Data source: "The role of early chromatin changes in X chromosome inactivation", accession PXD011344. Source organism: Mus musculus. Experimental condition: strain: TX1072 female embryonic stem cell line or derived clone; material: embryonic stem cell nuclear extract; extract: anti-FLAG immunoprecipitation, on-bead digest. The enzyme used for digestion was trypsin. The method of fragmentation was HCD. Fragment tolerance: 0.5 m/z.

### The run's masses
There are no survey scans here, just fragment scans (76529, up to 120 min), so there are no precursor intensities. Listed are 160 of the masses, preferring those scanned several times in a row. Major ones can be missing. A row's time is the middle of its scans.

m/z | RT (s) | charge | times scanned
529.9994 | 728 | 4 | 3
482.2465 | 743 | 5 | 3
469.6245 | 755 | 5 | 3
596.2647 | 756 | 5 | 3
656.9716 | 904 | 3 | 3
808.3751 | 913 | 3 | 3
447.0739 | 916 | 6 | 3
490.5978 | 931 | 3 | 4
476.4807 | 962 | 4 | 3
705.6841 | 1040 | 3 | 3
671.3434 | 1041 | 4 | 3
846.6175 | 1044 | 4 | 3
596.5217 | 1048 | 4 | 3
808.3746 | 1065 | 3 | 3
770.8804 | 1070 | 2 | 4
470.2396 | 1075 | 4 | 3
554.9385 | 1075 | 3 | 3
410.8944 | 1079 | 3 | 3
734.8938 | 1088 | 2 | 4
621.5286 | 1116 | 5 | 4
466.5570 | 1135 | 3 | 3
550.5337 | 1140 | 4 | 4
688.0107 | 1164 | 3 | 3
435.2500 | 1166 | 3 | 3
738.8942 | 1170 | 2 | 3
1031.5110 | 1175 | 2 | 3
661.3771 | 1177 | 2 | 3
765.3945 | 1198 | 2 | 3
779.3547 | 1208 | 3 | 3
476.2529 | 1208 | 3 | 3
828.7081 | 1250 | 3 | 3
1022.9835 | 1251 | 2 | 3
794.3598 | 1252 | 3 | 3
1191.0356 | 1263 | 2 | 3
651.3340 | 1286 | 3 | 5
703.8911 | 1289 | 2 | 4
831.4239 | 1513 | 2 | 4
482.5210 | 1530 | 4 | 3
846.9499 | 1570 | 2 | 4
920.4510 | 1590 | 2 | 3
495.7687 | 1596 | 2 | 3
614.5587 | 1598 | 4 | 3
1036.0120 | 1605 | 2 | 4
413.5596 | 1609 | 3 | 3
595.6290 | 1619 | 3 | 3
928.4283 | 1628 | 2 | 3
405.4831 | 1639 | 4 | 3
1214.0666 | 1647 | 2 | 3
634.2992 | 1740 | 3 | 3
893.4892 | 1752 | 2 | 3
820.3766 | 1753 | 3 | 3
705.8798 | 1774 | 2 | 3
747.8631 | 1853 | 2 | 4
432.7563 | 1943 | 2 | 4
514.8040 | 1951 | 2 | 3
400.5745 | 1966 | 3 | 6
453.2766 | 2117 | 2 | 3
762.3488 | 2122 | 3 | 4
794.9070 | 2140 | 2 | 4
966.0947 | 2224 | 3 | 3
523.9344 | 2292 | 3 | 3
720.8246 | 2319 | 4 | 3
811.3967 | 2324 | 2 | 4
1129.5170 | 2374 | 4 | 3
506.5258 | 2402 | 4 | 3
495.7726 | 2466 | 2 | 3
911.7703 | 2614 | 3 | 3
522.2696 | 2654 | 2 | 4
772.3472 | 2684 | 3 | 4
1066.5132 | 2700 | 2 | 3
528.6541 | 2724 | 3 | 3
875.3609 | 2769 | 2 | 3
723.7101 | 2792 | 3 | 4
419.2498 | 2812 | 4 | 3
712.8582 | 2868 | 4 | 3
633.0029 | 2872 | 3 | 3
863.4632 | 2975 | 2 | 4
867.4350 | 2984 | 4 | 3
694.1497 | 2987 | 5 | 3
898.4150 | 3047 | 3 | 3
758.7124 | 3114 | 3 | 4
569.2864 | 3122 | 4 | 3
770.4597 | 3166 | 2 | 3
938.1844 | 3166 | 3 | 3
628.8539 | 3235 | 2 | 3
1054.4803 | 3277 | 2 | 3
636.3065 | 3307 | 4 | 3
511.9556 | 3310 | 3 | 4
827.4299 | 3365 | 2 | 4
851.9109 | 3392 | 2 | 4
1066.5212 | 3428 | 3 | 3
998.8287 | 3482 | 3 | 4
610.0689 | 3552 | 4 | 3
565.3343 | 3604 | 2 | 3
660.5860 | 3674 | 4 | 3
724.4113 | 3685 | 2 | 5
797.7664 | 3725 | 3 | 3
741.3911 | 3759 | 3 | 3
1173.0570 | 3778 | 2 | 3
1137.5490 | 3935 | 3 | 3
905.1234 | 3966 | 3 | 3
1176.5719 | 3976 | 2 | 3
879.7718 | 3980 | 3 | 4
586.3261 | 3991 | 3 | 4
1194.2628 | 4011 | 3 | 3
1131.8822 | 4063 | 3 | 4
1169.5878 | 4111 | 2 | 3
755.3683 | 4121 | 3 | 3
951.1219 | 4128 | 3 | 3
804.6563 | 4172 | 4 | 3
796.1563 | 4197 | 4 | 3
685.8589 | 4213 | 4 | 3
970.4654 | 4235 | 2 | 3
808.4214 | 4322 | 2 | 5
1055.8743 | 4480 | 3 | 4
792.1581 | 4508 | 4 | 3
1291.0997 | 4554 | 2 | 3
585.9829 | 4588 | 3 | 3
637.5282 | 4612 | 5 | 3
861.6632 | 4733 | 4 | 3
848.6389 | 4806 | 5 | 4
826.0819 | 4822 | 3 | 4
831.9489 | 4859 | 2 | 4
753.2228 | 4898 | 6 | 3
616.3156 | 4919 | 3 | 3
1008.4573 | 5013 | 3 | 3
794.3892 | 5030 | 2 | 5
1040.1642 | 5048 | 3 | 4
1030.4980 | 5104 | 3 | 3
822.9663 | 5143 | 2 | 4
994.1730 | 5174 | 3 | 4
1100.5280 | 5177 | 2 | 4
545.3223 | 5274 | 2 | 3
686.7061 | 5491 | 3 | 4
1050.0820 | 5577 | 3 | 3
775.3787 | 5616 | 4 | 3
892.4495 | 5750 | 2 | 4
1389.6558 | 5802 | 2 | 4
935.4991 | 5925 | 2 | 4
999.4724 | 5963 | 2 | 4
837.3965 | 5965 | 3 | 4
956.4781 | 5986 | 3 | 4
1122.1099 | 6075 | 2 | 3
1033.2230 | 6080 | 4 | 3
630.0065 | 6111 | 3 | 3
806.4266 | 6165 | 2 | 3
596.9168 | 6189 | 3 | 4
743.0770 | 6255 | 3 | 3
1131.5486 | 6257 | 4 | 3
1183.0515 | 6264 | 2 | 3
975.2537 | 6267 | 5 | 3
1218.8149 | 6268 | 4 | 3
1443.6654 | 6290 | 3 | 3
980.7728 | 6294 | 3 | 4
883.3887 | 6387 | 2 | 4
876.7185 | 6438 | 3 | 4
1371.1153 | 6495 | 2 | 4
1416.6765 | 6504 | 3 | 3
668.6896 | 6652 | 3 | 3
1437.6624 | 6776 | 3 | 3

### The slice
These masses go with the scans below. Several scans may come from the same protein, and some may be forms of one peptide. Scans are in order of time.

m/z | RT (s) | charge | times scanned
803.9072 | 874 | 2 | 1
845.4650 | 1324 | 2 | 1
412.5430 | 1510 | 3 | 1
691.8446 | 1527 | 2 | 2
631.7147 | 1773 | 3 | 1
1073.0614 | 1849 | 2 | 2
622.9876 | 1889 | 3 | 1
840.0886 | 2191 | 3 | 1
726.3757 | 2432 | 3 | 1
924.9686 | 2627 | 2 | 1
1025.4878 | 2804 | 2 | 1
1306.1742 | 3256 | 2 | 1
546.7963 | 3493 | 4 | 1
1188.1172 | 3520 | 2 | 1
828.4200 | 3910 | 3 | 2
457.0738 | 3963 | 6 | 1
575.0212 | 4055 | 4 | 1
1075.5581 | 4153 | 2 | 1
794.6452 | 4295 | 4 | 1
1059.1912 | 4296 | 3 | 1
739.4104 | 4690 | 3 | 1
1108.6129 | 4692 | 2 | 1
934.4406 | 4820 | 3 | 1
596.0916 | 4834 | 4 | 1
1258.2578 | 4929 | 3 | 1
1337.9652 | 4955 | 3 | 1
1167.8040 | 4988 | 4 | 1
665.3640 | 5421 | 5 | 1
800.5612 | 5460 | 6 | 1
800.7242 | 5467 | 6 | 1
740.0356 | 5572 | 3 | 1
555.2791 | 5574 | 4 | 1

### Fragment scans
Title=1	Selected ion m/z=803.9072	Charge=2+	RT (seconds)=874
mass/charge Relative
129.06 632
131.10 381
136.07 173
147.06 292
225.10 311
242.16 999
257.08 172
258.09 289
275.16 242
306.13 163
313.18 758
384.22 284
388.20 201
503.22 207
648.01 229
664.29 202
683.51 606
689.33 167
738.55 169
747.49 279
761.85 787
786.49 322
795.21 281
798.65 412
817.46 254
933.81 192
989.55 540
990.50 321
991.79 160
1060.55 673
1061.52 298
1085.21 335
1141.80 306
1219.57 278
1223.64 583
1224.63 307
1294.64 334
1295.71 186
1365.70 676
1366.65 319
Peptide call: LQAAYAGDKADDIQK
Assignment confidence: very strong
Peak labels: 147.06 (y1), 275.16 (y2), 388.20 (y3), 503.22 (y4), 689.33 (y6), 817.46 (y7), 989.55 (y9), 1060.55 (y10), 1223.64 (y11), 1294.64 (y12), 648.01 (y12(2+)), 1365.70 (y13), 683.51 (y13(2+)), 747.49 (y14(2+)), 242.16 (b2), 313.18 (b3), 384.22 (b4), 1219.57 (b12), 129.06 (y1-H2O), 258.09 (y2-NH3), 738.55 (y14-H2O(2+)), 225.10 (b2-NH3), 795.21 (precursor-H2O(2+)), 136.07 (imm. Y), 990.50 (y9+i), 1061.52 (y10+i), 1224.63 (y11+i), 1295.71 (y12+i), 1366.65 (y13+i)

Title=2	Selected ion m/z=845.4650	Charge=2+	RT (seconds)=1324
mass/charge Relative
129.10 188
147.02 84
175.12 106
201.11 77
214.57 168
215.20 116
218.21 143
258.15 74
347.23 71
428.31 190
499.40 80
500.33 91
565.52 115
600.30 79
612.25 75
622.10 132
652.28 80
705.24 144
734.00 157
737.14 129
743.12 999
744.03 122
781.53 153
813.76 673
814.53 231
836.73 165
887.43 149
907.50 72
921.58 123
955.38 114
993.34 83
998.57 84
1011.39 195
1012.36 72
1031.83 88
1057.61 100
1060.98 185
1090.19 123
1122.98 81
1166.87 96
Peptide call: KLTGM[+15.9949]ERDLVAIEAK
Assignment confidence: strong
Peak labels: 147.02 (y1), 218.21 (y2), 347.23 (y3), 743.12 (y7), 781.53 (y14(2+)), 737.14 (b13(2+)), 129.10 (y1-H2O), 201.11 (y2-NH3), 612.25 (y6-H2O), 836.73 (precursor-H2O(2+)), 744.03 (y7+i)

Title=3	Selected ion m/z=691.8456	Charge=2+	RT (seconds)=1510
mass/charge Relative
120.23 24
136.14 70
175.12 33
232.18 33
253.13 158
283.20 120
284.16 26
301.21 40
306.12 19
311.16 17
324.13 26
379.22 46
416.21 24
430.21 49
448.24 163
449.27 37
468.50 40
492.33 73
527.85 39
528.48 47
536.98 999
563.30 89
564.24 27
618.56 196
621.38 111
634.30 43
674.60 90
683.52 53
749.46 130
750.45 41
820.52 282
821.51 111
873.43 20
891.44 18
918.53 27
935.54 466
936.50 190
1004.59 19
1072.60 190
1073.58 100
Peptide call: FYHDAKEIFGR
Assignment confidence: very strong
Peak labels: 175.12 (y1), 232.18 (y2), 379.22 (y3), 492.33 (y4), 621.38 (y5), 749.46 (y6), 820.52 (y7), 935.54 (y8), 468.50 (y8(2+)), 1072.60 (y9), 536.98 (y9(2+)), 618.56 (y10(2+)), 311.16 (b2), 448.24 (b3), 563.30 (b4), 634.30 (b5), 891.44 (b7), 1004.59 (b8), 918.53 (y8-NH3), 527.85 (y9-H2O(2+)), 430.21 (b3-H2O), 873.43 (b7-H2O), 283.20 (a2), 136.14 (imm. Y), 449.27 (b3+i), 564.24 (b4+i), 750.45 (y6+i), 821.51 (y7+i), 936.50 (y8+i), 1073.58 (y9+i)

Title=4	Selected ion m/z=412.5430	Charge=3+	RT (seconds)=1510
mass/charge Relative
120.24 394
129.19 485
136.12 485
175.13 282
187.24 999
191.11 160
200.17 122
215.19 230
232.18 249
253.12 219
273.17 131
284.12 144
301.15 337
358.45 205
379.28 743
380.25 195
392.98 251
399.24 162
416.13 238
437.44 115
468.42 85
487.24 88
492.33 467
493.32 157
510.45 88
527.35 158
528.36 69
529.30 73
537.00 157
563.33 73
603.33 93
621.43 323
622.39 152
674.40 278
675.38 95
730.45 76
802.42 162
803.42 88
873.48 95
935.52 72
Against scan 3, the neutral mass is about 147.07 Da lighter. The peaks in common include that scan's y1, y2, y3, y4, y5, y8, y8(2+) and y9(2+). Shifted by that mass: that scan's b3 to 301.15 (b2 here), b4 to 416.13 (b3 here), b5 to 487.24 (b4 here).
Peptide call: YHDAKEIFGR
Assignment confidence: very strong
Peak labels: 175.13 (y1), 232.18 (y2), 379.28 (y3), 492.33 (y4), 621.43 (y5), 935.52 (y8), 468.42 (y8(2+)), 537.00 (y9(2+)), 358.45 (y9(3+)), 301.15 (b2), 416.13 (b3), 487.24 (b4), 215.19 (y2-NH3), 603.33 (y5-H2O), 273.17 (a2), 120.24 (imm. F), 136.12 (imm. Y), 380.25 (y3+i), 493.32 (y4+i), 622.39 (y5+i)

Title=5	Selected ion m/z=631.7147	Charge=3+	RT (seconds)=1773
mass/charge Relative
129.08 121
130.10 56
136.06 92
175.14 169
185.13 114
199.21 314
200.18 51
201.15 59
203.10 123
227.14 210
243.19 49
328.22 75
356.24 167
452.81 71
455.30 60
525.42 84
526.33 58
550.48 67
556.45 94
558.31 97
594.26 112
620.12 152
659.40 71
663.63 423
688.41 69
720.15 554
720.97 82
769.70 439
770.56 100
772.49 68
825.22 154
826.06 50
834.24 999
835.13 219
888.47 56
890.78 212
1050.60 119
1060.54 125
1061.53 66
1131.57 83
Peptide call: LLEVLSGERLPKPTKGR
Assignment confidence: very strong
Peak labels: 175.14 (y1), 558.31 (y5), 620.12 (y11(2+)), 663.63 (y12(2+)), 720.15 (y13(2+)), 769.70 (y14(2+)), 834.24 (y15(2+)), 890.78 (y16(2+)), 594.26 (y16(3+)), 227.14 (b2), 356.24 (b3), 455.30 (b4), 825.22 (y15-H2O(2+)), 659.40 (b12-H2O(2+)), 199.21 (a2), 328.22 (a3)

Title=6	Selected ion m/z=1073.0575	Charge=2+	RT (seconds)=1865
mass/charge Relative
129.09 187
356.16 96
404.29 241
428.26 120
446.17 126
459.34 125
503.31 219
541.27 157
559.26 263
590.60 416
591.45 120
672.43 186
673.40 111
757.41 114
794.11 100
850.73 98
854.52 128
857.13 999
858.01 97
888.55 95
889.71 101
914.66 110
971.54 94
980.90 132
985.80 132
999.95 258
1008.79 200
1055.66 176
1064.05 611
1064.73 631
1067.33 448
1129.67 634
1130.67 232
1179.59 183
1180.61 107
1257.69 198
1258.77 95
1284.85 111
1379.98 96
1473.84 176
Peptide call: EGMQLISEKPETEAVVKEK
Assignment confidence: very strong
Peak labels: 404.29 (y3), 503.31 (y4), 673.40 (y6), 1129.67 (y10), 1257.69 (y11), 1473.84 (y13), 794.11 (y14(2+)), 850.73 (y15(2+)), 914.66 (y16(2+)), 1008.79 (y18(2+)), 446.17 (b4), 559.26 (b5), 672.43 (b6), 888.55 (b8), 129.09 (y1-H2O), 428.26 (b4-H2O), 541.27 (b5-H2O), 1064.05 (precursor-H2O(2+)), 1130.67 (y10+i), 1258.77 (y11+i)

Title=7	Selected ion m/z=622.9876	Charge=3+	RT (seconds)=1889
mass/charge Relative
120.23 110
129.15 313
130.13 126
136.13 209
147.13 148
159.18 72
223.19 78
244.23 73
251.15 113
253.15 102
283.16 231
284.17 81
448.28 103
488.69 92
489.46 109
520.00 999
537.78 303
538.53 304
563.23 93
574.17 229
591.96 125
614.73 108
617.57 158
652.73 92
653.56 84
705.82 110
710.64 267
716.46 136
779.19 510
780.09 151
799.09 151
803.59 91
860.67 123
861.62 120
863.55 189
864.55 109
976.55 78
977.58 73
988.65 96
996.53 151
Against scan 3, this peptide measures about 484.26 Da heavier. Recurring here: scan 3's b3 and b4. Moved by the same mass, divided by the ion's charge: scan 3's y2 to 716.46 (y6 here), y3 to 863.55 (y7 here), y4 to 976.55 (y8 here), y8(2+) to 710.64 (y12(2+) here), y9(2+) to 779.19 (y13(2+) here).
Peptide call: FYHDAKEIFGRIQDK
Assignment confidence: very strong
Peak labels: 147.13 (y1), 716.46 (y6), 863.55 (y7), 976.55 (y8), 488.69 (y8(2+)), 617.57 (y10(2+)), 652.73 (y11(2+)), 710.64 (y12(2+)), 779.19 (y13(2+)), 520.00 (y13(3+)), 860.67 (y14(2+)), 574.17 (y14(3+)), 448.28 (b3), 563.23 (b4), 803.59 (b13(2+)), 129.15 (y1-H2O), 244.23 (y2-H2O), 283.16 (a2), 120.23 (imm. F), 136.13 (imm. Y), 864.55 (y7+i)

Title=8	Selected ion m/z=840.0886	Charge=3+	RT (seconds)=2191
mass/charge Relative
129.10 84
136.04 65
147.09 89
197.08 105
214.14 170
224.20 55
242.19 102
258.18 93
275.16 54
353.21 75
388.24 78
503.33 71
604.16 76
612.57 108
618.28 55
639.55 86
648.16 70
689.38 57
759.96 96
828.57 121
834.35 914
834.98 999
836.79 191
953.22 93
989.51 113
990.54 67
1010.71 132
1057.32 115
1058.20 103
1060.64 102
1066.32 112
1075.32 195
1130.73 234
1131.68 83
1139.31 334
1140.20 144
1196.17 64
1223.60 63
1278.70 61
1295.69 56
Relative to scan 1, the neutral mass is about 911.44 Da heavier. Recurring here: that scan's y1, y2, y3, y4, y6, y9, y10 and y11. Moved by the same mass, divided by the ion's charge: that scan's b4 to 1295.69 (b12 here), y13(2+) to 1139.31 (y21(2+) here).
Peptide call: QLQEDAARLQAAYAGDKADDIQK
Assignment confidence: very strong
Peak labels: 147.09 (y1), 275.16 (y2), 388.24 (y3), 503.33 (y4), 618.28 (y5), 689.38 (y6), 989.51 (y9), 1060.64 (y10), 1223.60 (y11), 612.57 (y11(2+)), 953.22 (y18(2+)), 1010.71 (y19(2+)), 1075.32 (y20(2+)), 1139.31 (y21(2+)), 759.96 (y21(3+)), 242.19 (b2), 1295.69 (b12), 129.10 (y1-H2O), 258.18 (y2-NH3), 224.20 (b2-H2O), 353.21 (b3-NH3), 1278.70 (b12-NH3), 1057.32 (b20-H2O(2+)), 214.14 (a2), 639.55 (b12-H2O(2+) or y12-NH3(2+)), 1066.32 (b20(2+) or y20-H2O(2+)), 834.35 (precursor-H2O(3+)), 136.04 (imm. Y), 990.54 (y9+i)

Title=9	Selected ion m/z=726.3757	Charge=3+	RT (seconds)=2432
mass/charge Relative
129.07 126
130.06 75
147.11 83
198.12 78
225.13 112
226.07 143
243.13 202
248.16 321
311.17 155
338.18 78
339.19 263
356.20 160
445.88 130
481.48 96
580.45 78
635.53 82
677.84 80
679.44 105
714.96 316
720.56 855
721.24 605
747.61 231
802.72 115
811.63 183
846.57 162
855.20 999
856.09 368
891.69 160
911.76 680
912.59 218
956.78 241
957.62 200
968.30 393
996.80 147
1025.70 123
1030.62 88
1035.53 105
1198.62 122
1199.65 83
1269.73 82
Peptide call: QNLLSQSHAYQQFLRDTK
Assignment confidence: very strong
Peak labels: 147.11 (y1), 248.16 (y2), 1035.53 (y8), 1198.62 (y9), 1269.73 (y10), 635.53 (y10(2+)), 747.61 (y12(2+)), 811.63 (y13(2+)), 855.20 (y14(2+)), 911.76 (y15(2+)), 968.30 (y16(2+)), 243.13 (b2), 356.20 (b3), 129.07 (y1-H2O), 225.13 (b2-H2O), 226.07 (b2-NH3), 338.18 (b3-H2O), 339.19 (b3-NH3), 481.48 (b9-H2O(2+)), 956.78 (b16-H2O(2+)), 677.84 (b17(3+) or y17-H2O(3+)), 720.56 (precursor-H2O(3+)), 1199.65 (y9+i)

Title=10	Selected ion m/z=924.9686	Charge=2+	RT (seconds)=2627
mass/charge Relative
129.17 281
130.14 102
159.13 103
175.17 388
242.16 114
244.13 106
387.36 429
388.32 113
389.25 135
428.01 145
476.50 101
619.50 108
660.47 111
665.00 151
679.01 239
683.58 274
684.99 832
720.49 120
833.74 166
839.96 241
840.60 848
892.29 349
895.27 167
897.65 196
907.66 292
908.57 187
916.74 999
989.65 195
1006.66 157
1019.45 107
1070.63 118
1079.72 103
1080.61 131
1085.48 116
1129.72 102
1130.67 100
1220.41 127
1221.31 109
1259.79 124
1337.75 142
Peptide call: LAGIEERCKEMAELTR
Assignment confidence: strong
Peak labels: 175.17 (y1), 389.25 (y3), 720.49 (y6), 1080.61 (y9), 683.58 (y11(2+)), 242.16 (b3), 1129.72 (b10)

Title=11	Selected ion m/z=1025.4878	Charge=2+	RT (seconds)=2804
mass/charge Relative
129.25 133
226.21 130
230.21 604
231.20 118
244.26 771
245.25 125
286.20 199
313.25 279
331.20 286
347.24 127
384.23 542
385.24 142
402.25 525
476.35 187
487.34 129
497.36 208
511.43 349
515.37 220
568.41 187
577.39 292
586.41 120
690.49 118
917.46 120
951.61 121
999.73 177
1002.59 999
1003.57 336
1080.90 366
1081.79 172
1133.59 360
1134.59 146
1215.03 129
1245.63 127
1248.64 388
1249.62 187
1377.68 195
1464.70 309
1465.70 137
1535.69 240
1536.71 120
Peptide call: TQTAIASEDMPNTLTEAEK
Assignment confidence: very strong
Peak labels: 347.24 (y3), 476.35 (y4), 577.39 (y5), 690.49 (y6), 1002.59 (y9), 1133.59 (y10), 1248.64 (y11), 1377.68 (y12), 1464.70 (y13), 1535.69 (y14), 230.21 (b2), 331.20 (b3), 402.25 (b4), 515.37 (b5), 586.41 (b6), 917.46 (b9), 129.25 (y1-H2O), 313.25 (b3-H2O), 384.23 (b4-H2O), 497.36 (b5-H2O), 568.41 (b6-H2O), 487.34 (a5), 1003.57 (y9+i), 1134.59 (y10+i), 1249.62 (y11+i), 1465.70 (y13+i), 1536.71 (y14+i)

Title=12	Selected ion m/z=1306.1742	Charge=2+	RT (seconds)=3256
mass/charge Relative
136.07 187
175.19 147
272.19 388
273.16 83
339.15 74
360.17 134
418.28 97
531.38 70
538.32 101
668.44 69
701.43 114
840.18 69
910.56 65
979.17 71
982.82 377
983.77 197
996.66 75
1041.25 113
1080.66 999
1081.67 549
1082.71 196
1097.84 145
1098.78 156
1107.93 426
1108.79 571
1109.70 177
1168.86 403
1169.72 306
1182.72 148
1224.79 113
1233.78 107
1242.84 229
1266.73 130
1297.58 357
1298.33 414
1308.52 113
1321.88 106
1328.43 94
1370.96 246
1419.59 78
Peptide call: KSNAHYNLQNAFNLAEQHLGLTK
Assignment confidence: strong
Peak labels: 418.28 (y4), 531.38 (y5), 668.44 (y6), 996.66 (y9), 1370.96 (y12), 538.32 (b5), 701.43 (b6), 1041.25 (b18(2+)), 1182.72 (b21(2+)), 910.56 (b8-H2O), 1297.58 (precursor-H2O(2+)), 136.07 (imm. Y)

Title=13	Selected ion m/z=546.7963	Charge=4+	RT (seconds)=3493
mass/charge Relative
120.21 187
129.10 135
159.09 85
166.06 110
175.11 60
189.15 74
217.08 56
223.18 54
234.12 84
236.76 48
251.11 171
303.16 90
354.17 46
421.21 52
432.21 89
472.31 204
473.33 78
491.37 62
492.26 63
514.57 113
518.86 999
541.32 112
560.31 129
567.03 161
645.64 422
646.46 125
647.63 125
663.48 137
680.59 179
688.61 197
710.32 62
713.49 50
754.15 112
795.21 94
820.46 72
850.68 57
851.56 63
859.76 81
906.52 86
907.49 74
Peptide call: IHCLENVDKALQFLKEQR
Assignment confidence: very strong
Peak labels: 175.11 (y1), 303.16 (y2), 432.21 (y3), 560.31 (y4), 820.46 (y6), 567.03 (y9(2+)), 421.21 (y10(3+)), 688.61 (y11(2+)), 795.21 (y13(2+)), 859.76 (y14(2+)), 645.64 (y16(3+)), 251.11 (b2), 354.17 (b3), 710.32 (b6), 850.68 (y14-H2O(2+)), 906.52 (b8-H2O), 223.18 (a2), 120.21 (imm. F)

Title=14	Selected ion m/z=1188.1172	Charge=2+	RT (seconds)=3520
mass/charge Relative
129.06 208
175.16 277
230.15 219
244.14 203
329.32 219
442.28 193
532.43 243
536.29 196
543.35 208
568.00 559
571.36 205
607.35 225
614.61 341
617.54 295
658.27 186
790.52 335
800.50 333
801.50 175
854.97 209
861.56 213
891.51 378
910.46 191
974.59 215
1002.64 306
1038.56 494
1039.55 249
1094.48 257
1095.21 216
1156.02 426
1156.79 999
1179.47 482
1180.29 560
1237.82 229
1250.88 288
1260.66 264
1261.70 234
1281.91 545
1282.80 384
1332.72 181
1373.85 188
Peptide call: TKVIESTQDLGNDLAGVM[+15.9949]ALQR
Assignment confidence: very strong
Peak labels: 175.16 (y1), 790.52 (y7), 861.56 (y8), 974.59 (y9), 1260.66 (y12), 1373.85 (y13), 230.15 (b2), 329.32 (b3), 442.28 (b4), 571.36 (b5), 1002.64 (b9), 543.35 (a5), 1179.47 (precursor-H2O(2+)), 1261.70 (y12+i)

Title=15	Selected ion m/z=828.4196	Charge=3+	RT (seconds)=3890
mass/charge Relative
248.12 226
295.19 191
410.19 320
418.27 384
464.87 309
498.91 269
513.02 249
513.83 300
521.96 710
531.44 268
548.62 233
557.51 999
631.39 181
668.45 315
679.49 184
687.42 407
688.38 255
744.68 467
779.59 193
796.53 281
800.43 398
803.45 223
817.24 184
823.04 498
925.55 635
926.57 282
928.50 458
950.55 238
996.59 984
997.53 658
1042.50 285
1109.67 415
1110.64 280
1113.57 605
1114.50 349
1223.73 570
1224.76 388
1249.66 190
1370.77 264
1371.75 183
Compared with scan 12, this peptide measures about 128.10 Da lighter. The peaks in common include scan 12's y4, y5, y6, y9 and y12. Moved by the same mass: that scan's b5 to 410.19 (b4 here).
Peptide call: SNAHYNLQNAFNLAEQHLGLTK
Assignment confidence: very strong
Peak labels: 248.12 (y2), 418.27 (y4), 531.44 (y5), 668.45 (y6), 796.53 (y7), 925.55 (y8), 996.59 (y9), 498.91 (y9(2+)), 1109.67 (y10), 1223.73 (y11), 1370.77 (y12), 410.19 (b4), 687.42 (b6), 800.43 (b7), 928.50 (b8), 464.87 (b8(2+)), 1042.50 (b9), 521.96 (b9(2+)), 1113.57 (b10), 557.51 (b10(2+)), 744.68 (b13(2+)), 926.57 (y8+i), 997.53 (y9+i), 1110.64 (y10+i), 1114.50 (b10+i), 1224.76 (y11+i), 1371.75 (y12+i)

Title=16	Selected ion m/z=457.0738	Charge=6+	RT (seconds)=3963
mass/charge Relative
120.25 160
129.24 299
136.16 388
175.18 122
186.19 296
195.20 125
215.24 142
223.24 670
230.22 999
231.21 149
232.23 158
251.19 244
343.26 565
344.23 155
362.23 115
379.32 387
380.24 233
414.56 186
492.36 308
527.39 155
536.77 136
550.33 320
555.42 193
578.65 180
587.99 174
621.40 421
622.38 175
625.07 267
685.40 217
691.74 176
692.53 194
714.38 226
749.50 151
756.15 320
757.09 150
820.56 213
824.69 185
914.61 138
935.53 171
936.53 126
Relative to scan 3, this peptide measures about 1354.72 Da heavier. Shared peaks include that scan's y1, y2, y3, y4, y5, y6, y7 and y8.
Peptide call: TQILAASYELHKFYHDAKEIFGR
Assignment confidence: very strong
Peak labels: 175.18 (y1), 232.23 (y2), 379.32 (y3), 492.36 (y4), 621.40 (y5), 749.50 (y6), 820.56 (y7), 935.53 (y8), 756.15 (y12(2+)), 550.33 (y13(3+)), 587.99 (y14(3+)), 714.38 (y17(3+)), 230.22 (b2), 343.26 (b3), 527.39 (b5), 685.40 (b7), 215.24 (y2-NH3), 362.23 (y3-NH3), 824.69 (y13(2+) or b14-H2O(2+)), 120.25 (imm. F), 136.16 (imm. Y), 622.38 (y5+i), 936.53 (y8+i)

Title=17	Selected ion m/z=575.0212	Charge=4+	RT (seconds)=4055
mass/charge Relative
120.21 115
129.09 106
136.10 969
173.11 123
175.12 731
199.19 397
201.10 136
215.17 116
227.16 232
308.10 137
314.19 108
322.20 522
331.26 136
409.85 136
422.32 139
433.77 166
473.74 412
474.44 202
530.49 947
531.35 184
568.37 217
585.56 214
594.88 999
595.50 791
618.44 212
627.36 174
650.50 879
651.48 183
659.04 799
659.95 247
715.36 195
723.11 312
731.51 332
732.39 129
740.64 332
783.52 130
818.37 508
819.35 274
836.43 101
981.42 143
Peptide call: VAHMEFCYQELCQLAAERR
Assignment confidence: very strong
Peak labels: 175.12 (y1), 331.26 (y2), 531.35 (y4), 422.32 (y7(2+)), 473.74 (y8(2+)), 530.49 (y9(2+)), 594.88 (y10(2+)), 659.04 (y11(2+)), 740.64 (y12(2+)), 308.10 (b3), 568.37 (b5), 818.37 (b7), 409.85 (b7(2+)), 981.42 (b8), 314.19 (y2-NH3), 715.36 (b6 or y6), 120.21 (imm. F), 136.10 (imm. Y), 819.35 (b7+i)

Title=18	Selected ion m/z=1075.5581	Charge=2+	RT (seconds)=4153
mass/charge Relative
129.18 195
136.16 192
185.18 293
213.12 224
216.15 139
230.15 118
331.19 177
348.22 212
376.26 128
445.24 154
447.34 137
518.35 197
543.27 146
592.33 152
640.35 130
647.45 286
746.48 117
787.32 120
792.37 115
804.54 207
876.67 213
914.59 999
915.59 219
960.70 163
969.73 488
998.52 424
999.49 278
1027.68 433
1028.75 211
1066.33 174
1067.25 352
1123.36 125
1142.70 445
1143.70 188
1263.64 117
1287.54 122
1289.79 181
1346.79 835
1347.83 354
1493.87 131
Peptide call: LVSQDNFGFDLPAVEAATKK
Assignment confidence: very strong
Peak labels: 376.26 (y3), 447.34 (y4), 518.35 (y5), 647.45 (y6), 746.48 (y7), 914.59 (y9), 1027.68 (y10), 1142.70 (y11), 1289.79 (y12), 1346.79 (y13), 1493.87 (y14), 969.73 (y18(2+)), 213.12 (b2), 543.27 (b5), 804.54 (b7), 129.18 (y1-H2O), 960.70 (y18-H2O(2+)), 640.35 (b6-NH3), 787.32 (b7-NH3), 185.18 (a2), 915.59 (y9+i), 1028.75 (y10+i), 1143.70 (y11+i), 1347.83 (y13+i)

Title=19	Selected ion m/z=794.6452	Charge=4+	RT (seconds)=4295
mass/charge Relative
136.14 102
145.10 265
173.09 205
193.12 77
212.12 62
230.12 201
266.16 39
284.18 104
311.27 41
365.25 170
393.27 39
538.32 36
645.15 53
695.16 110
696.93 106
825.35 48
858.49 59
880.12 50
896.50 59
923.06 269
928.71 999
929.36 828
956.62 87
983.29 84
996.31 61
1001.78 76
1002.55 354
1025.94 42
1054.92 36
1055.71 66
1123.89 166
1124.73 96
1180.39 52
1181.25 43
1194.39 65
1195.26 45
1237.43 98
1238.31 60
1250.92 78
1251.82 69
Peptide call: TAGYPNVNIHNFTTSWRDGMAFNALIHK
Assignment confidence: strong
Peak labels: 284.18 (y2), 695.16 (y6), 1054.92 (y18(2+)), 1123.89 (y19(2+)), 1180.39 (y20(2+)), 1237.43 (y21(2+)), 928.71 (y24(3+)), 983.29 (y25(3+)), 173.09 (b2), 230.12 (b3), 393.27 (b4), 266.16 (y2-H2O), 212.12 (b3-H2O), 145.10 (a2), 365.25 (a4), 136.14 (imm. Y)

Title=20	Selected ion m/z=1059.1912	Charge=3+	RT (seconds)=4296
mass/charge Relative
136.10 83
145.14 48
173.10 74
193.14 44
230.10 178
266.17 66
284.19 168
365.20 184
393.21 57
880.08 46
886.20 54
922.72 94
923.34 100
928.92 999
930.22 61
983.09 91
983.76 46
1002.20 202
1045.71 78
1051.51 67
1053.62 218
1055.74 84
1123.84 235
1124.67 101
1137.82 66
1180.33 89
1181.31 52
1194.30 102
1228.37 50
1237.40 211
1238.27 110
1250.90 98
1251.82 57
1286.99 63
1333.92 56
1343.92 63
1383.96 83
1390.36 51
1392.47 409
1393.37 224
The same neutral mass as scan 19, in a different charge state and at about the same time. Shared peaks include scan 19's b3, b4, y2, y19(2+), y20(2+), y21(2+), y24(3+) and y25(3+).
Peptide call: TAGYPNVNIHNFTTSWRDGMAFNALIHK
Assignment confidence: strong
Peak labels: 284.19 (y2), 1123.84 (y19(2+)), 1180.33 (y20(2+)), 1237.40 (y21(2+)), 1286.99 (y22(2+)), 1343.92 (y23(2+)), 1392.47 (y24(2+)), 928.92 (y24(3+)), 983.09 (y25(3+)), 1002.20 (y26(3+)), 173.10 (b2), 230.10 (b3), 393.21 (b4), 1333.92 (b24(2+)), 1390.36 (b25(2+)), 266.17 (y2-H2O), 922.72 (y24-H2O(3+)), 145.14 (a2), 365.20 (a4), 1053.62 (precursor-H2O(3+)), 136.10 (imm. Y)

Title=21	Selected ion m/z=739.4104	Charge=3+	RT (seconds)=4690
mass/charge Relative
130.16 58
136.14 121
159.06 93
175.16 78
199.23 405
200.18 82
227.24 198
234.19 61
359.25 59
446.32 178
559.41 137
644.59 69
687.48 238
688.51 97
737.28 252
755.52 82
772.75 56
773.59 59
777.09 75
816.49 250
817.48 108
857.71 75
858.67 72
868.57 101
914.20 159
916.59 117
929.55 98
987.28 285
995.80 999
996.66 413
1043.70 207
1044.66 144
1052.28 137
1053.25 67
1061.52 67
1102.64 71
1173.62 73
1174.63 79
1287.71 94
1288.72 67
Peptide call: IIYIREQWANLEQLSAIR
Assignment confidence: very strong
Peak labels: 175.16 (y1), 359.25 (y3), 446.32 (y4), 559.41 (y5), 687.48 (y6), 816.49 (y7), 929.55 (y8), 1043.70 (y9), 857.71 (y14(2+)), 914.20 (y15(2+)), 995.80 (y16(2+)), 1052.28 (y17(2+)), 227.24 (b2), 916.59 (b7), 1102.64 (b8), 1173.62 (b9), 1287.71 (b10), 644.59 (b10(2+)), 199.23 (a2), 136.14 (imm. Y), 159.06 (imm. W), 688.51 (y6+i), 817.48 (y7+i), 1044.66 (y9+i), 1288.72 (b10+i)

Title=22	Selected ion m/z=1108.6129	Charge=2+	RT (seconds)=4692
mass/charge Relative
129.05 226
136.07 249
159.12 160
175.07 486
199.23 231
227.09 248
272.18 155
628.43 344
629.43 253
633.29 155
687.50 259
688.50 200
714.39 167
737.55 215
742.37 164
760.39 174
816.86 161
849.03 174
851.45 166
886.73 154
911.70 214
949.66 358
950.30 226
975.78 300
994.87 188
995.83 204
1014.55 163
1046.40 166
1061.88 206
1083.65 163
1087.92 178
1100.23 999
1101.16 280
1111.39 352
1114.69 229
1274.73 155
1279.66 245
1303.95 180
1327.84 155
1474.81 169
The same neutral mass as scan 21, at another charge and at about the same time. Shared peaks include that scan's b2, y1, y6 and y16(2+).
Peptide call: IIYIREQWANLEQLSAIR
Assignment confidence: strong
Peak labels: 175.07 (y1), 687.50 (y6), 1114.69 (y10), 995.83 (y16(2+)), 227.09 (b2), 199.23 (a2), 760.39 (a6), 136.07 (imm. Y), 159.12 (imm. W)

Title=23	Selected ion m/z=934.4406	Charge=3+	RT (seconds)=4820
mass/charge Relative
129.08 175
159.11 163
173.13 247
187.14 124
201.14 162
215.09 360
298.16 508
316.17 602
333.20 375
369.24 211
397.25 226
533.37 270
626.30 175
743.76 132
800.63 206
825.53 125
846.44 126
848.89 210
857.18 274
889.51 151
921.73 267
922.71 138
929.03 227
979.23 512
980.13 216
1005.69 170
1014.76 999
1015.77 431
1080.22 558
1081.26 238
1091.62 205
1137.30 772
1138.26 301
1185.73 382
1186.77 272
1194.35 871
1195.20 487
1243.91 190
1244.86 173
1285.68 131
Peptide call: VDTVNNMADELINSGHSDAATIAEWK
Assignment confidence: very strong
Peak labels: 333.20 (y2), 533.37 (y4), 889.51 (y8), 1091.62 (y10), 1285.68 (y12), 743.76 (y14(2+)), 800.63 (y15(2+)), 857.18 (y16(2+)), 921.73 (y17(2+)), 979.23 (y18(2+)), 1014.76 (y19(2+)), 1080.22 (y20(2+)), 1137.30 (y21(2+)), 1194.35 (y22(2+)), 1243.91 (y23(2+)), 215.09 (b2), 316.17 (b3), 129.08 (y1-H2O), 1005.69 (y19-H2O(2+)), 298.16 (b3-H2O), 397.25 (b4-H2O), 626.30 (b6-NH3), 187.14 (a2), 159.11 (imm. W)

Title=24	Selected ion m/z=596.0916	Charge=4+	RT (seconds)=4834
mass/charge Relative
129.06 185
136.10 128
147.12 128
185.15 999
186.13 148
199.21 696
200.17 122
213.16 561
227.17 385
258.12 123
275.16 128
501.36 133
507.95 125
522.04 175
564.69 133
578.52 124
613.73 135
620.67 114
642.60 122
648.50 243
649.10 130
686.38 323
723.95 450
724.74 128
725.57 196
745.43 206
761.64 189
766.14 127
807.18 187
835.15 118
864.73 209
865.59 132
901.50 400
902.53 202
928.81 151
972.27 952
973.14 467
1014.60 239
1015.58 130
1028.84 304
Peptide call: VLLLSQDYGKHLLGVEDLLQK
Assignment confidence: very strong
Peak labels: 147.12 (y1), 275.16 (y2), 501.36 (y4), 745.43 (y6), 901.50 (y8), 1014.60 (y9), 564.69 (y10(2+)), 725.57 (y13(2+)), 807.18 (y14(2+)), 864.73 (y15(2+)), 928.81 (y16(2+)), 972.27 (y17(2+)), 648.50 (y17(3+)), 1028.84 (y18(2+)), 686.38 (y18(3+)), 723.95 (y19(3+)), 761.64 (y20(3+)), 213.16 (b2), 129.06 (y1-H2O), 258.12 (y2-NH3), 185.15 (a2), 136.10 (imm. Y), 902.53 (y8+i), 1015.58 (y9+i)

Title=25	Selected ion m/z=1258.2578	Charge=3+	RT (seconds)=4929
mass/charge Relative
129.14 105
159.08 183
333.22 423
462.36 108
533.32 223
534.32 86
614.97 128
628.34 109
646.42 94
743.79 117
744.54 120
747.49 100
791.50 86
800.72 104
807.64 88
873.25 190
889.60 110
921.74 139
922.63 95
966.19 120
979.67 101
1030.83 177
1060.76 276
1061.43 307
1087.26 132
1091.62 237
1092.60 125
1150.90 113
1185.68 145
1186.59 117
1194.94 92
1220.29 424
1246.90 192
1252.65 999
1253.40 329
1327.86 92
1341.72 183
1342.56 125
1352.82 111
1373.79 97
Peptide call: DTGNIGQERVDTVNNMADELINSGHSDAATIAEWK picked at isotope +1
Assignment confidence: moderate
Not ruled out: DTGNIGQERVDTVNN[+0.9840]MADELINSGHSDAATIAEWK [very weak]
Peak labels, taking the likeliest candidate: 333.22 (y2), 462.36 (y3), 533.32 (y4), 646.42 (y5), 747.49 (y6), 889.60 (y8), 1091.62 (y10), 921.74 (y17(2+)), 1185.68 (b11), 807.64 (b15(2+)), 873.25 (b16(2+)), 966.19 (b18(2+)), 1030.83 (b19(2+)), 1087.26 (b20(2+)), 129.14 (y1-H2O), 628.34 (y5-H2O), 614.97 (y11(2+) or y17(3+)), 159.08 (imm. W), 534.32 (y4+i), 1092.60 (y10+i), 1186.59 (b11+i)

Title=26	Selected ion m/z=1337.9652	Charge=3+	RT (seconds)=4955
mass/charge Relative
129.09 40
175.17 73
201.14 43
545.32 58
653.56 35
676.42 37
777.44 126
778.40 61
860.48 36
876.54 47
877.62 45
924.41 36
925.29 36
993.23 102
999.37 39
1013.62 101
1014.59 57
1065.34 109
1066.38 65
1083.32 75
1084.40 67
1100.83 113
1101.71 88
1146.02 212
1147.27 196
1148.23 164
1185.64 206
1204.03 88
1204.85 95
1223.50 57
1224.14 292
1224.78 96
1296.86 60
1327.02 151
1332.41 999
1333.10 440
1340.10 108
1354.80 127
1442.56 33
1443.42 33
Peptide call: EVDDLEQWIAEREVVAGSHELGQDYEHVTMLQER picked at isotope +1
Assignment confidence: weak
Not ruled out: EVDDLEQ[+0.9840]WIAEREVVAGSHELGQDYEHVTMLQER [very weak]; EVDDLEQWIAEREVVAGSHELGQ[+0.9840]DYEHVTMLQER [very weak]
Peak labels, taking the likeliest candidate: 175.17 (y1), 545.32 (y4), 676.42 (y5), 777.44 (y6), 876.54 (y7), 1013.62 (y8), 653.56 (y10(2+)), 924.41 (y15(2+)), 993.23 (y16(2+)), 1065.34 (y18(2+)), 1100.83 (y19(2+)), 1442.56 (y25(2+)), 1204.03 (b21(2+)), 1333.10 (y23-H2O(2+)), 201.14 (a2), 778.40 (y6+i), 1014.59 (y8+i)

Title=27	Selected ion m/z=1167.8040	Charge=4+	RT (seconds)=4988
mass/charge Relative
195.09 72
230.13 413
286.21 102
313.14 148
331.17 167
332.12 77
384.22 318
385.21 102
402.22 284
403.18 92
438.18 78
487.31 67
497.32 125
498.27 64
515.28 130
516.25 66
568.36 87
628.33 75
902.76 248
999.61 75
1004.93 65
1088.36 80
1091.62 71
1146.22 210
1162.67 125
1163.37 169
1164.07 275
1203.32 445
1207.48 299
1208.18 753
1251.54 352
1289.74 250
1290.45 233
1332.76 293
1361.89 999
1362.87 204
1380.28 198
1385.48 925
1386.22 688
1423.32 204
Peptide call: TQTAIASEDMPNTLTEAEKLLTQHENIKNEIDNYEEDYQK picked at isotope +1
Assignment confidence: moderate
Peak labels: 438.18 (y3), 1088.36 (y8), 1203.32 (y9), 1207.48 (y30(3+)), 230.13 (b2), 331.17 (b3), 402.22 (b4), 515.28 (b5), 313.14 (b3-H2O), 384.22 (b4-H2O), 497.32 (b5-H2O), 568.36 (b6-H2O), 487.31 (a5), 1163.37 (precursor-H2O(4+)), 403.18 (b4+i)

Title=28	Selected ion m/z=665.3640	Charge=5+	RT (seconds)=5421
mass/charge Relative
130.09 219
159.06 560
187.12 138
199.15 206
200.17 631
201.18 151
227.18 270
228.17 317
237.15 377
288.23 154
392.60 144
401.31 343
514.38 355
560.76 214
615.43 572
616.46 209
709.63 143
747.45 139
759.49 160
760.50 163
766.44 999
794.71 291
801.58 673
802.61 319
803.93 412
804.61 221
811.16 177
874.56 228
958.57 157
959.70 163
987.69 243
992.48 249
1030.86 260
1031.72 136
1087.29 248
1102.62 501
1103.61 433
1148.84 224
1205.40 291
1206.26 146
Peptide call: VHLENMGSHDIVDGNHRLTLGLIWTIILR
Assignment confidence: strong
Peak labels: 288.23 (y2), 401.31 (y3), 514.38 (y4), 615.43 (y5), 801.58 (y6), 1102.62 (y19(2+)), 237.15 (b2), 560.76 (b10(2+)), 709.63 (b19(3+)), 1148.84 (b21(2+)), 766.44 (b21(3+)), 1205.40 (b22(2+)), 803.93 (b22(3+)), 159.06 (imm. W), 616.46 (y5+i), 802.61 (y6+i)

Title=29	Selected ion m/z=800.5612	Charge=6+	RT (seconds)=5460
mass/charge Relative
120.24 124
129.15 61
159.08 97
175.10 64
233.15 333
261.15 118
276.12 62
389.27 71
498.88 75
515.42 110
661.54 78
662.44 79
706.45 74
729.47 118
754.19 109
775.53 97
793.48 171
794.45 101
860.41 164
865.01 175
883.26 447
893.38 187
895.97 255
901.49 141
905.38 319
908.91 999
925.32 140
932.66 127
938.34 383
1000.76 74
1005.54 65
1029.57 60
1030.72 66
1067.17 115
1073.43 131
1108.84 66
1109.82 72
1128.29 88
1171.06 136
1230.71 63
Peptide call: LFQLNREVDDLEQWIAEREVVAGSHELGQDYEHVTM[+15.9949]LQER
Assignment confidence: strong
Peak labels: 175.10 (y1), 793.48 (y6), 1029.57 (y8), 515.42 (y8(2+)), 661.54 (y10(2+)), 932.66 (y15(2+)), 1108.84 (y19(2+)), 1067.17 (y27(3+)), 1109.82 (y28(3+)), 261.15 (b2), 389.27 (b3), 901.49 (b7), 1230.71 (b10), 233.15 (a2), 120.24 (imm. F), 159.08 (imm. W), 794.45 (y6+i)

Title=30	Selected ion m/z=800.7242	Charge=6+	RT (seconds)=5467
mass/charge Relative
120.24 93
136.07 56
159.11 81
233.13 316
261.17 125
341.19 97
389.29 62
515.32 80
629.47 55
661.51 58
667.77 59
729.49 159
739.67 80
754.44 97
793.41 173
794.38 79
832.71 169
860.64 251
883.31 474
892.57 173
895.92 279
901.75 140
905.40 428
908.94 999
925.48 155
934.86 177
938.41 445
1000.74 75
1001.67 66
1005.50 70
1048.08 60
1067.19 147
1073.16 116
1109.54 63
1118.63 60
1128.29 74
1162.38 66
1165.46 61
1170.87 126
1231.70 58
Peptide call: LFQLNREVDDLEQWIAEREVVAGSHELGQDYEHVTM[+15.9949]LQER picked at isotope +1
Assignment confidence: very weak
Not ruled out: LFQLN[+0.9840]REVDDLEQWIAEREVVAGSHELGQDYEHVTM[+15.9949]LQER [very weak]; LFQLNREVDDLEQWIAEREVVAGSHELGQ[+0.9840]DYEHVTM[+15.9949]LQER [very weak]; LFQLNREVDDLEQ[+0.9840]WIAEREVVAGSHELGQDYEHVTM[+15.9949]LQER [very weak]
Peak labels, taking the likeliest candidate: 793.41 (y6), 892.57 (y7), 515.32 (y8(2+)), 661.51 (y10(2+)), 1067.19 (y27(3+)), 261.17 (b2), 389.29 (b3), 901.75 (b7), 1000.74 (b8), 754.44 (b6-H2O), 233.13 (a2), 1073.16 (y18(2+) or b28-H2O(3+)), 120.24 (imm. F), 136.07 (imm. Y), 159.11 (imm. W), 794.38 (y6+i)

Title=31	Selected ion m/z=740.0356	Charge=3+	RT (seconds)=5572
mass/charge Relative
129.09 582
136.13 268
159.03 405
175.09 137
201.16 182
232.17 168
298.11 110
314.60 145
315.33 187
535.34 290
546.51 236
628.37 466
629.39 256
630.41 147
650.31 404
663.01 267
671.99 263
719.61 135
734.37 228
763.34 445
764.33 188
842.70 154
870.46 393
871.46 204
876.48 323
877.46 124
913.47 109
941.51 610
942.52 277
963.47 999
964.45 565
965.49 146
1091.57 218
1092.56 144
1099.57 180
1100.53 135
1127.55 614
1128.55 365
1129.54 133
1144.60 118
Peptide call: RENEVLEAWKSLLDACEGR
Assignment confidence: very strong
Peak labels: 175.09 (y1), 232.17 (y2), 535.34 (y5), 650.31 (y6), 763.34 (y7), 876.48 (y8), 963.47 (y9), 1091.57 (y10), 546.51 (y10(2+)), 314.60 (b5(2+)), 870.46 (b7), 941.51 (b8), 1127.55 (b9), 671.99 (b11(2+)), 842.70 (b14(2+)), 719.61 (b12-H2O(2+)), 129.09 (a1), 913.47 (a8), 628.37 (b5 or b10(2+)), 663.01 (b11-H2O(2+) or b17(3+)), 734.37 (precursor-H2O(3+)), 159.03 (imm. W), 764.33 (y7+i), 871.46 (b7+i), 877.46 (y8+i), 942.52 (b8+i), 964.45 (y9+i), 1092.56 (y10+i), 1128.55 (b9+i)

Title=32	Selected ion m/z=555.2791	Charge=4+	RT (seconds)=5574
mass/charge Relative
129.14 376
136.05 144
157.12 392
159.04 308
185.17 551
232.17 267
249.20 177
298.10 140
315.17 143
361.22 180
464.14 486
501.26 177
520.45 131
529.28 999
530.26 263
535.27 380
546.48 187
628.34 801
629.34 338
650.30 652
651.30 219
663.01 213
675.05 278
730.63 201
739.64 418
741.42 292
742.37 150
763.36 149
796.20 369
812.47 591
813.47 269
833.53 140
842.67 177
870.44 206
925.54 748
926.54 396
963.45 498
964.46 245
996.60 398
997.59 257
The same neutral mass as scan 31, in a different charge state and at about the same time. The peaks in common include that scan's b7, b14(2+), y2, y5, y6, y7, y9 and y10(2+).
Peptide call: RENEVLEAWKSLLDACEGR
Assignment confidence: very strong
Peak labels: 232.17 (y2), 361.22 (y3), 464.14 (y4), 535.27 (y5), 650.30 (y6), 763.36 (y7), 963.45 (y9), 546.48 (y10(2+)), 675.05 (y12(2+)), 739.64 (y13(2+)), 796.20 (y14(2+)), 529.28 (b4), 741.42 (b6), 870.44 (b7), 842.67 (b14(2+)), 157.12 (y1-H2O), 730.63 (y13-H2O(2+)), 833.53 (b14-H2O(2+)), 129.14 (a1), 501.26 (a4), 628.34 (b5 or b10(2+)), 663.01 (b11-H2O(2+) or b17(3+)), 159.04 (imm. W), 530.26 (b4+i), 651.30 (y6+i), 742.37 (b6+i), 964.46 (y9+i)

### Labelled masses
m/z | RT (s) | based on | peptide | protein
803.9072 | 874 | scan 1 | LQAAYAGDKADDIQK | Sptbn1
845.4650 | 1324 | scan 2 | KLTGM[+15.9949]ERDLVAIEAK | Sptbn1
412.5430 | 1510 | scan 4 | YHDAKEIFGR | Sptbn1
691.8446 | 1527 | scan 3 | FYHDAKEIFGR | Sptbn1
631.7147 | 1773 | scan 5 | LLEVLSGERLPKPTKGR | Sptbn1
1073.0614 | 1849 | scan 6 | EGMQLISEKPETEAVVKEK | Sptbn1
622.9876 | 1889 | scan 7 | FYHDAKEIFGRIQDK | Sptbn1
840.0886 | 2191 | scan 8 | QLQEDAARLQAAYAGDKADDIQK | Sptbn1
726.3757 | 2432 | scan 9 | QNLLSQSHAYQQFLRDTK | Sptbn1
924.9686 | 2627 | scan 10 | LAGIEERCKEMAELTR | Sptbn1
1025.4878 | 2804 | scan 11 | TQTAIASEDMPNTLTEAEK | Sptbn1
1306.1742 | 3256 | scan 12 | KSNAHYNLQNAFNLAEQHLGLTK | Sptbn1
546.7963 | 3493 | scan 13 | IHCLENVDKALQFLKEQR | Sptbn1 (or a close relative)
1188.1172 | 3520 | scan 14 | TKVIESTQDLGNDLAGVM[+15.9949]ALQR | Sptbn1
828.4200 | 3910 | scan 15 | SNAHYNLQNAFNLAEQHLGLTK | Sptbn1
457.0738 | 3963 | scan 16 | TQILAASYELHKFYHDAKEIFGR | Sptbn1
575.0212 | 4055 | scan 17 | VAHMEFCYQELCQLAAERR | Sptbn1
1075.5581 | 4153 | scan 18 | LVSQDNFGFDLPAVEAATKK | Sptbn1
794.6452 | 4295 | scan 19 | TAGYPNVNIHNFTTSWRDGMAFNALIHK | Sptbn1
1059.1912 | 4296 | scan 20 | TAGYPNVNIHNFTTSWRDGMAFNALIHK | Sptbn1
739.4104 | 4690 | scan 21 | IIYIREQWANLEQLSAIR | Sptbn1
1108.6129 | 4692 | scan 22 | IIYIREQWANLEQLSAIR | Sptbn1
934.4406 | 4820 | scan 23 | VDTVNNMADELINSGHSDAATIAEWK | Sptbn1
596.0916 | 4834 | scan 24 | VLLLSQDYGKHLLGVEDLLQK | Sptbn1
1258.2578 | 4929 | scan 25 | DTGNIGQERVDTVNNMADELINSGHSDAATIAEWK picked at isotope +1 (uncertain) | Sptbn1, if the peptide is right
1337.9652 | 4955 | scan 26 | EVDDLEQWIAEREVVAGSHELGQDYEHVTMLQER picked at isotope +1 (only a guess) | Sptbn1, if the peptide is right
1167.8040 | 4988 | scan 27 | TQTAIASEDMPNTLTEAEKLLTQHENIKNEIDNYEEDYQK picked at isotope +1 (uncertain) | Sptbn1, if the peptide is right
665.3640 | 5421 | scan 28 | VHLENMGSHDIVDGNHRLTLGLIWTIILR | Sptbn1
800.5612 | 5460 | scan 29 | LFQLNREVDDLEQWIAEREVVAGSHELGQDYEHVTM[+15.9949]LQER | Sptbn1
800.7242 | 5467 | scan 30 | LFQLNREVDDLEQWIAEREVVAGSHELGQDYEHVTM[+15.9949]LQER picked at isotope +1 (only a guess) | Sptbn1, if the peptide is right
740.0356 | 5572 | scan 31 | RENEVLEAWKSLLDACEGR | Sptbn1
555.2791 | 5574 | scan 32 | RENEVLEAWKSLLDACEGR | Sptbn1

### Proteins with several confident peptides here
- Scans 1, 2, 3, 4, 5, 6, 7, 8, 9, 10, 11, 12, 13, 14, 15, 16, 17, 18, 19, 20, 21, 22, 23, 24, 28, 29, 31 and 32: 25 peptides of Spectrin beta chain, non-erythrocytic 1 (Sptbn1, Q62261). These scans cover residues 91-107, 110-156, 187-214, 227-249, 444-463, 549-569, 613-631, 719-736, 824-839, 975-1011, 1081-1099, 1162-1179, 1336-1354, 1700-1739, 1755-1780, 1798-1824 and 1862-1903 of its 2363 residues. 1 of the peptides could also come from a close relative. Scans 25, 26, 27 and 30 may belong here too.